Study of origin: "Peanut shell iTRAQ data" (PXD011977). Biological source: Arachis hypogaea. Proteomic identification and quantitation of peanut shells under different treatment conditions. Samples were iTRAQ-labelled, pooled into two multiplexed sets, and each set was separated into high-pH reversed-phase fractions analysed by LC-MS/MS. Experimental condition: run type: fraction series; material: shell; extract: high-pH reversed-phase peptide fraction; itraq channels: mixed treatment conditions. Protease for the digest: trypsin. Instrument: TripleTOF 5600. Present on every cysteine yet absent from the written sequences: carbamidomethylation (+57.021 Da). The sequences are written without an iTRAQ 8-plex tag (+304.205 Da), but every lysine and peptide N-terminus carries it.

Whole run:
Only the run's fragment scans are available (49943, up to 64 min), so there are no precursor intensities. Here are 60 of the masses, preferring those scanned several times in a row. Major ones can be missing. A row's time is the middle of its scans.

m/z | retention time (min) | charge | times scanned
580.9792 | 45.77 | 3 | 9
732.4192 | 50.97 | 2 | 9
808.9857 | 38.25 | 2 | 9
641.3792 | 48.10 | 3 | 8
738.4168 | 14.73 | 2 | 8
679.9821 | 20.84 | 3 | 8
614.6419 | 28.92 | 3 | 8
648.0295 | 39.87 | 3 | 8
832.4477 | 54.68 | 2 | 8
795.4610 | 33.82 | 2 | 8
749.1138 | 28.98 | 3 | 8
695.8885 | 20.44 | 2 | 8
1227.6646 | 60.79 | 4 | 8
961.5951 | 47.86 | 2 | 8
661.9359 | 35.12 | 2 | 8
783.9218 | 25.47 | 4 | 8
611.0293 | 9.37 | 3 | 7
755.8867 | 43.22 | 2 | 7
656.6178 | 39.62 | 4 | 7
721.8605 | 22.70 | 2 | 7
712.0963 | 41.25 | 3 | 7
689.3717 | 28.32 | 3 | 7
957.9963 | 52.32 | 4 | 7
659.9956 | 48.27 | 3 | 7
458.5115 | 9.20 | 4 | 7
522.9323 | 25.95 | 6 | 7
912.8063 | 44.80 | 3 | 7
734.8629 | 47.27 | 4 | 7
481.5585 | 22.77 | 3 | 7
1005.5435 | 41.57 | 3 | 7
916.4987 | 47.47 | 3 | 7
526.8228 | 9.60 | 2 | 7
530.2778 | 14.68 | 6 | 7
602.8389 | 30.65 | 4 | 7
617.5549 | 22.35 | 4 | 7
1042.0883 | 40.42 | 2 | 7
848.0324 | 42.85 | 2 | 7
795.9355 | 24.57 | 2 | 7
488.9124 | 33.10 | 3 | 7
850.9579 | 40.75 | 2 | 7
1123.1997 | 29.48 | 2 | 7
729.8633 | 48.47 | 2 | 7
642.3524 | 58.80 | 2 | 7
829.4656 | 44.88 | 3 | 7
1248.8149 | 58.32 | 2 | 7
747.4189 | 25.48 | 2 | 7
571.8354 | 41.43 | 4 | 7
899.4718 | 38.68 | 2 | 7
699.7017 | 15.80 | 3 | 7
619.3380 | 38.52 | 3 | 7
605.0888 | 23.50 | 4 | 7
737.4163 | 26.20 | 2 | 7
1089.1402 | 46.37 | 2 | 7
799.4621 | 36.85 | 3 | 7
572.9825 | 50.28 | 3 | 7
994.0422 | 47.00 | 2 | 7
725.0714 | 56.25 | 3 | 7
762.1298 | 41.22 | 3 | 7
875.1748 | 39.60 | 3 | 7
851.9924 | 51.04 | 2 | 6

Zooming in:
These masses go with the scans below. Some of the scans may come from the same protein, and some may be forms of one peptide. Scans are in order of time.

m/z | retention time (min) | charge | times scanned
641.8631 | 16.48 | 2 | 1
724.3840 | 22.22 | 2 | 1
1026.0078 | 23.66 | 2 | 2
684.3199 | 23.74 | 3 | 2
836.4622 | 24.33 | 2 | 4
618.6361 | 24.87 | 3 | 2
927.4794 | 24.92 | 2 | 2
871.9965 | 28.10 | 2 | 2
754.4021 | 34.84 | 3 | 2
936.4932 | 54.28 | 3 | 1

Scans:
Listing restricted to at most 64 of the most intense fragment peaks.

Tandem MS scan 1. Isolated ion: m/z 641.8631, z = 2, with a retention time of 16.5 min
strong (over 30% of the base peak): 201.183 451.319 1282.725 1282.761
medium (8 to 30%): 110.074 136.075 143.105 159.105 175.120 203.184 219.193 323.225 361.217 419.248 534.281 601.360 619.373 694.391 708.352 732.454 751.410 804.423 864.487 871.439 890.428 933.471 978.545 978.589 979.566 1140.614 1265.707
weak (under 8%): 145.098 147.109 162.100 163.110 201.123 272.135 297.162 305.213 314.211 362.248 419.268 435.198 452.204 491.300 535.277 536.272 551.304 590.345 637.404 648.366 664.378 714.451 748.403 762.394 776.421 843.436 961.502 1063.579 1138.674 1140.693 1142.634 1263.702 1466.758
Peptide call: NLSIVYNR (confidence 99%)
From: F-ATPase gamma subunit (Ahy_B04g069449, A0A444ZCN2)
Marked peaks: 136.08 [imm. Y], 175.12 [y(1)], 272.14 [y(2)-NH3], 305.21 [tag ion], 419.25 [b(1)], 435.20 [y(3)-NH3], 551.30 [y(4)], 601.36 [b(3)-H2O], 619.37 [b(3)], 664.38 [y(5)], 714.45 [b(4)-H2O], 732.45 [b(4)], 751.41 [y(6)], 864.49 [y(7)]

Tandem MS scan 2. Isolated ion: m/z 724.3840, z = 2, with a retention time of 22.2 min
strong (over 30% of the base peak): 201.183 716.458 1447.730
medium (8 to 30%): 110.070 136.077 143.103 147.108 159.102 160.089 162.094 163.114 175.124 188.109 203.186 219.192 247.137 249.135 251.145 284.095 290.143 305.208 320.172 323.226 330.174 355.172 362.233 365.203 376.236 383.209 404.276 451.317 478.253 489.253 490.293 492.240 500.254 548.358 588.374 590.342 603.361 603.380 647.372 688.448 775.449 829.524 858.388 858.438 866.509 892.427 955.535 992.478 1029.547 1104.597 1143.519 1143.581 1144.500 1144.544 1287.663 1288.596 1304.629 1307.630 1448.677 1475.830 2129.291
Peptide call: GLDYIYEDR (confidence 90%)
From: NAD(P)H-quinone oxidoreductase subunit O (Ahy_B10g104461, A0A444X5K3)
Marked peaks: 136.08 [imm. Y], 290.14 [y(2)], 362.23 [b(1)], 590.34 [b(3)], 858.39 [y(6)], 1029.55 [b(6)], 1447.73 [precursor]

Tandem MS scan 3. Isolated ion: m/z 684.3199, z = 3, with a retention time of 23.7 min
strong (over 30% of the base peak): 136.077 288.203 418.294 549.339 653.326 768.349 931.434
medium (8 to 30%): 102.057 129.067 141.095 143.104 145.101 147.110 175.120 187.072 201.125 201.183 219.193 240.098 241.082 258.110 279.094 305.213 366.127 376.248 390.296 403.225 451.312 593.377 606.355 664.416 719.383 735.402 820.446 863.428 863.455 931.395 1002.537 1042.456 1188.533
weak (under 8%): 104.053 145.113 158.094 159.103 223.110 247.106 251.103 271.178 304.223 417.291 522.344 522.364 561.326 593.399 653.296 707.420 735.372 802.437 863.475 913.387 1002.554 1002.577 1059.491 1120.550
Peptide call: IMGEQEQYDSYDIR (confidence 99%)
From: Conglutin (Q647G9)
Marked peaks: 104.05 [imm. M], 136.08 [imm. Y], 158.09 [y(1)-NH3], 175.12 [y(1)], 187.07 [internal-GE], 240.10 [internal-EQ-H2O], 251.10 [internal-SY], 258.11 [internal-EQ], 271.18 [y(2)-NH3], 288.20 [y(2)], 305.21 [tag ion], 366.13 [internal-YDS], 390.30 [a(1)], 403.23 [y(3)], 418.29 [b(1)], 549.34 [b(2)], 606.36 [b(3)], 653.33 [y(5)], 735.40 [b(4)], 768.35 [y(6)], 863.46 [b(5)], 913.39 [y(7)-H2O], 931.43 [y(7)], 1042.46 [y(8)-NH3], 1059.49 [y(8)], 1120.55 [b(7)], 1188.53 [y(9)]

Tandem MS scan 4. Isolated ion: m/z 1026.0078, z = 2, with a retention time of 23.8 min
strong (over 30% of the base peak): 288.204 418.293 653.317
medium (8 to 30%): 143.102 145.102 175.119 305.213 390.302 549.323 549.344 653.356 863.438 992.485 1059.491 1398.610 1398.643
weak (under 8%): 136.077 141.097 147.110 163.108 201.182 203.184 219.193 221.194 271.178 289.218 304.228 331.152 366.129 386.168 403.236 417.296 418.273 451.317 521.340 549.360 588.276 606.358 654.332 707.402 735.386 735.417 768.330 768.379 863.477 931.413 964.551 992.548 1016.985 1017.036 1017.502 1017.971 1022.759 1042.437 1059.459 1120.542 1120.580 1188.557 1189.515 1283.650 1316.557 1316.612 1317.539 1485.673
The same neutral mass as scan 3, in a different charge state and at about the same time. Recurring here: scan 3's b(1), b(2), b(3), y(1), y(2), y(3), y(5) and y(7).
Peptide call: IMGEQEQYDSYDIR (confidence 99%)
From: Conglutin (Q647G9)
Marked peaks: 136.08 [imm. Y], 175.12 [y(1)], 271.18 [y(2)-NH3], 288.20 [y(2)], 305.21 [tag ion], 366.13 [internal-YDS], 386.17 [internal-QEQ], 390.30 [a(1)], 403.24 [y(3)], 418.29 [b(1)], 521.34 [a(2)], 549.34 [b(2)], 606.36 [b(3)], 653.32 [y(5)], 863.48 [b(5)], 931.41 [y(7)], 992.49 [b(6)], 1016.99 [precursor-H2O 2+], 1042.44 [y(8)-NH3], 1059.46 [y(8)], 1120.58 [b(7)], 1283.65 [b(8)], 1316.56 [y(10)], 1398.64 [b(9)], 1485.67 [b(10)]

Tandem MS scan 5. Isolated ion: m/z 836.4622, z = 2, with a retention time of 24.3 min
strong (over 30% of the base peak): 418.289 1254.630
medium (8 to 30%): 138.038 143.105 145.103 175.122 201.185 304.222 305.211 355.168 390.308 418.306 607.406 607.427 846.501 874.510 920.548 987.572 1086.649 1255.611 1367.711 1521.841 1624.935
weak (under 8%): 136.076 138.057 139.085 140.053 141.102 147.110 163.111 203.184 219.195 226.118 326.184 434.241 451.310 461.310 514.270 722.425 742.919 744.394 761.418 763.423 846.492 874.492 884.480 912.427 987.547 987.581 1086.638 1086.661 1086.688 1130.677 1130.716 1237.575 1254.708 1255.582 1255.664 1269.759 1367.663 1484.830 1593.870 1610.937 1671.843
Peptide call: IPSGELWAGNPAR (confidence 90%)
From: Uncharacterized protein (Ahy_B03g064011, A0A444ZYG1)
Marked peaks: 175.12 [y(1)], 326.18 [y(3)-NH3], 390.31 [a(1)], 418.29 [b(1)], 514.27 [y(5)], 884.48 [y(8)], 1237.58 [y(12)-NH3], 1254.63 [y(12)]

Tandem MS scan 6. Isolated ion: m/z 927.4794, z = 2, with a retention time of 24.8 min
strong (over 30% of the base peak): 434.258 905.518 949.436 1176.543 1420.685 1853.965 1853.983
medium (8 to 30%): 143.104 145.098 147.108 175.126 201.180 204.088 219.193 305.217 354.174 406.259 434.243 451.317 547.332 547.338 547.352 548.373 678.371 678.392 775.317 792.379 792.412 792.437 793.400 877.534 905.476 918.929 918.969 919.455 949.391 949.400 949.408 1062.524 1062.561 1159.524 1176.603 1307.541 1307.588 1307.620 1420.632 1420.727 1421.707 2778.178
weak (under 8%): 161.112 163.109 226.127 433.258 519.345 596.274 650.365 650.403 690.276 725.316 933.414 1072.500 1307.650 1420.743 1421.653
Peptide call: ELMNLPQQCNFR (confidence 90%)
From: Conglutin (Q647G9)
Marked peaks: 406.26 [a(1)], 434.26 [b(1)], 519.35 [a(2)], 547.34 [b(2)], 678.37 [b(3)], 775.32 [internal-PQQCNF], 792.41 [b(4)], 905.52 [b(5)], 918.97 [precursor-NH3 2+], 949.44 [y(7)], 1062.52 [y(8)], 1159.52 [y(9)-NH3], 1176.54 [y(9)], 1307.59 [y(10)], 1420.69 [y(11)]

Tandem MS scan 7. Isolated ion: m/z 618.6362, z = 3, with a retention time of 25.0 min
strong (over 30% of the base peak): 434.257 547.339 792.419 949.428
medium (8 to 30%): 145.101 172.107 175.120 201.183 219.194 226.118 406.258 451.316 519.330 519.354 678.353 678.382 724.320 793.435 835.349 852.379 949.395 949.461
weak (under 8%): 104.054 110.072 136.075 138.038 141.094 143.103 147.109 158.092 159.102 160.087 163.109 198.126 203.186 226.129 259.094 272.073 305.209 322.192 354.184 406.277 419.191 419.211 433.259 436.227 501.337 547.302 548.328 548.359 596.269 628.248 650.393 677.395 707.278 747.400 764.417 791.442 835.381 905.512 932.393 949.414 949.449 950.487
The same neutral mass as scan 6, at another charge and at about the same time. Shared peaks include that scan's b(1), b(2), b(3), b(4), b(5) and y(7).
Peptide call: ELMNLPQQCNFR (confidence 99%)
From: Conglutin (Q647G9)
Marked peaks: 104.05 [imm. M], 158.09 [y(1)-NH3], 175.12 [y(1)], 198.13 [internal-PQ-CO], 226.12 [internal-PQ], 322.19 [y(2)], 406.26 [a(1)], 419.21 [y(3)-NH3], 434.26 [b(1)], 436.23 [y(3)], 519.35 [a(2)], 547.34 [b(2)], 596.27 [y(4)], 628.25 [internal-PQQCN], 650.39 [a(3)], 678.38 [b(3)], 724.32 [y(5)], 792.42 [b(4)], 835.35 [y(6)-NH3], 852.38 [y(6)], 905.51 [b(5)], 932.39 [y(7)-NH3], 949.43 [y(7)]

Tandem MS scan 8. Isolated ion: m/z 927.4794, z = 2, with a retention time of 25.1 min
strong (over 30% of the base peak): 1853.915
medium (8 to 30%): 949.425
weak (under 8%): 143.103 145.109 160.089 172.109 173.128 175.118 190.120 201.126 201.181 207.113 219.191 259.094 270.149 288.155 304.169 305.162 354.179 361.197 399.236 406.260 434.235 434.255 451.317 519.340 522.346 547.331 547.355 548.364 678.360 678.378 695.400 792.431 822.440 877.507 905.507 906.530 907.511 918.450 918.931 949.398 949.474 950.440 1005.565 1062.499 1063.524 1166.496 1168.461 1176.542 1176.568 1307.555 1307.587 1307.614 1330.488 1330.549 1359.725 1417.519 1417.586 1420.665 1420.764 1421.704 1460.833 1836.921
The same precursor as scan 6 and at about the same time. Recurring here: that scan's b(2), b(3), b(4), b(5), y(7), y(9), y(10) and y(11).
Peptide call: ELMNLPQQCNFR (confidence 99%)
From: Conglutin (Q647G9)
Marked peaks: 175.12 [y(1)], 305.16 [y(2)-NH3], 406.26 [a(1)], 434.26 [b(1)], 519.34 [a(2)], 547.33 [b(2)], 678.38 [b(3)], 792.43 [b(4)], 877.51 [a(5)], 905.51 [b(5)], 918.45 [precursor-H2O 2+], 949.43 [y(7)], 1062.50 [y(8)], 1176.57 [y(9)], 1307.59 [y(10)], 1420.67 [y(11)], 1853.92 [precursor]

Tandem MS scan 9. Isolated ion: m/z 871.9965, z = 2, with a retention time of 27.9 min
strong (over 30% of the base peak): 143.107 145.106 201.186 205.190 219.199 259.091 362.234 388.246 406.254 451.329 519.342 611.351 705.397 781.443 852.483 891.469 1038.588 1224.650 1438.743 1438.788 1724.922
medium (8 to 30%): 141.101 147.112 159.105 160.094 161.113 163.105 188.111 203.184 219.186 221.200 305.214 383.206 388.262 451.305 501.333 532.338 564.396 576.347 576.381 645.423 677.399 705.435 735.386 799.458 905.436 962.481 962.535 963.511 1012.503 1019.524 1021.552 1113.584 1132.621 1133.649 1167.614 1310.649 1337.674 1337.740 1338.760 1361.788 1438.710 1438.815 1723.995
Peptide call: TLGEWAGLCK (confidence 99%)
From: 40S ribosomal protein S12 (Ahy_B09g094638, A0A444XBV0)
Marked peaks: 305.21 [tag ion], 406.25 [b(1)], 501.33 [b(2)-H2O], 519.34 [b(2)], 611.35 [y(2)], 705.40 [b(4)], 781.44 [y(4)], 852.48 [y(5)], 962.54 [b(6)], 1021.55 [y(6)-NH3], 1038.59 [y(6)], 1132.62 [b(8)], 1167.61 [y(7)], 1224.65 [y(8)], 1337.74 [y(9)]

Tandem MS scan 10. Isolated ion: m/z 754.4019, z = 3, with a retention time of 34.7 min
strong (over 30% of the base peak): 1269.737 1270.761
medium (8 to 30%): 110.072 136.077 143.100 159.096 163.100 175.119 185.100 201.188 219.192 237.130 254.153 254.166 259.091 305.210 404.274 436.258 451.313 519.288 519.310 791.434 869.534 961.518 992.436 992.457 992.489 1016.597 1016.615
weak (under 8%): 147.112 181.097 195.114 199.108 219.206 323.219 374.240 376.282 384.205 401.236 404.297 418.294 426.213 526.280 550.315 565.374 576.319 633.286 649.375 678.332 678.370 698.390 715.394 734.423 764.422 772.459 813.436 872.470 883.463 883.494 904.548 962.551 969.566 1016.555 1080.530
Peptide call: VDGWDDPRFPTVQGIVR (confidence 99%)
From: glutamate--tRNA ligase (Ahy_A09g045063, A0A445BLF5)
Marked peaks: 175.12 [y(1)], 305.21 [tag ion], 376.28 [a(1)], 404.27 [b(1)], 519.31 [b(2)], 576.32 [b(3)], 772.46 [y(7)], 869.53 [y(8)], 992.46 [b(6)], 1016.60 [y(9)], 1269.74 [y(11)]

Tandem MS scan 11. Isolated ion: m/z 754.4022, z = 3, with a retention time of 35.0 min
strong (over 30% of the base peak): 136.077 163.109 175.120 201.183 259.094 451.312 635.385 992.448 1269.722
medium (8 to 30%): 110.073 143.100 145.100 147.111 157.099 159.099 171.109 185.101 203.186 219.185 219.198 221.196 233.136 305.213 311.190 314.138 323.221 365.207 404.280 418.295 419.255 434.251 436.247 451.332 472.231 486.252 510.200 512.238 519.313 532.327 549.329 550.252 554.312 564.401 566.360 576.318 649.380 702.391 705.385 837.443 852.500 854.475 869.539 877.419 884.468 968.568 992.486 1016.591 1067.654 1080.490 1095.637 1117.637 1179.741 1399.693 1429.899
The same precursor as scan 10 and at about the same time. Recurring here: that scan's b(1), b(2), b(3), b(6), y(1), y(9) and y(11).
Peptide call: VDGWDDPRFPTVQGIVR (confidence 90%)
From: glutamate--tRNA ligase (Ahy_A09g045063, A0A445BLF5)
Marked peaks: 175.12 [y(1)], 305.21 [tag ion], 404.28 [b(1)], 519.31 [b(2)], 576.32 [b(3)], 635.39 [y(11) 2+], 852.50 [y(8)-NH3], 877.42 [b(5)], 992.45 [b(6)], 1016.59 [y(9)], 1269.72 [y(11)]

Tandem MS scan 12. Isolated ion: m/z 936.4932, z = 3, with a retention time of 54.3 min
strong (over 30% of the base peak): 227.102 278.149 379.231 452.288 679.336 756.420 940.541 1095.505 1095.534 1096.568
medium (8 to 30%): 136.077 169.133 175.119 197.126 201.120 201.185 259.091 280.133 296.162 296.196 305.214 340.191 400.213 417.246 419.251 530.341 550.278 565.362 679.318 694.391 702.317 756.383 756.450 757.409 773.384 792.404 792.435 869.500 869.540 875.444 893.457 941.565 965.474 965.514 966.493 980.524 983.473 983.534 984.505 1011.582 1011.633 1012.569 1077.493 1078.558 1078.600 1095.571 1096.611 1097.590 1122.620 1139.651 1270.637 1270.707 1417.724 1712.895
Peptide call: NMEITSDPPTFMQAAIPEILER (confidence 99%)
From: Aminotransferase class I/classII large domain-containing protein (Ahy_A08g039845, A0A445BY28)
Marked peaks: 175.12 [y(1)], 278.15 [internal-PPT-H2O], 296.16 [internal-PPT], 400.21 [y(3)-NH3], 417.25 [y(3)], 419.25 [b(1)], 679.34 [b(3)], 756.42 [y(6)], 792.44 [b(4)], 869.50 [y(7)], 875.44 [b(5)-H2O], 893.46 [b(5)], 940.54 [y(8)], 1011.58 [y(9)], 1095.53 [b(7)], 1122.62 [y(10)-NH3], 1139.65 [y(10)], 1270.71 [y(11)], 1417.72 [y(12)], 1712.90 [y(15)]

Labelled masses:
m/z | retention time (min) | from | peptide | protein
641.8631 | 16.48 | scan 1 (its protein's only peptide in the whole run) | NLSIVYNR | F-ATPase gamma subunit (A0A444ZCN2) (rests on one peptide)
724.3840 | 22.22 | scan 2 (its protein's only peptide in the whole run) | GLDYIYEDR | NAD(P)H-quinone oxidoreductase subunit O (A0A444X5K3) (rests on one peptide)
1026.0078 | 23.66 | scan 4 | IMGEQEQYDSYDIR | Conglutin (Q647G9)
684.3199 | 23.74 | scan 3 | IMGEQEQYDSYDIR | Conglutin (Q647G9)
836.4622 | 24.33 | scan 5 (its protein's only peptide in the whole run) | IPSGELWAGNPAR | Uncharacterized protein (A0A444ZYG1) (rests on one peptide)
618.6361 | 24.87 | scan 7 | ELMNLPQQCNFR | Conglutin (Q647G9)
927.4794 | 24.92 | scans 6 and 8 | ELMNLPQQCNFR | Conglutin (Q647G9)
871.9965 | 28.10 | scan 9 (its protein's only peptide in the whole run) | TLGEWAGLCK | 40S ribosomal protein S12 (A0A444XBV0) (rests on one peptide)
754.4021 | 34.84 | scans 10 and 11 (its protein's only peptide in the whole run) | VDGWDDPRFPTVQGIVR | glutamate--tRNA ligase (A0A445BLF5) (rests on one peptide)
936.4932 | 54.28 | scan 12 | NMEITSDPPTFMQAAIPEILER | Aminotransferase class I/classII large domain-containing protein (A0A445BY28)

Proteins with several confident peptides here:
- Scans 3, 4, 6, 7 and 8: 2 peptides of Conglutin (Q647G9). These scans cover residues 55-68 and 120-131 of its 145 residues.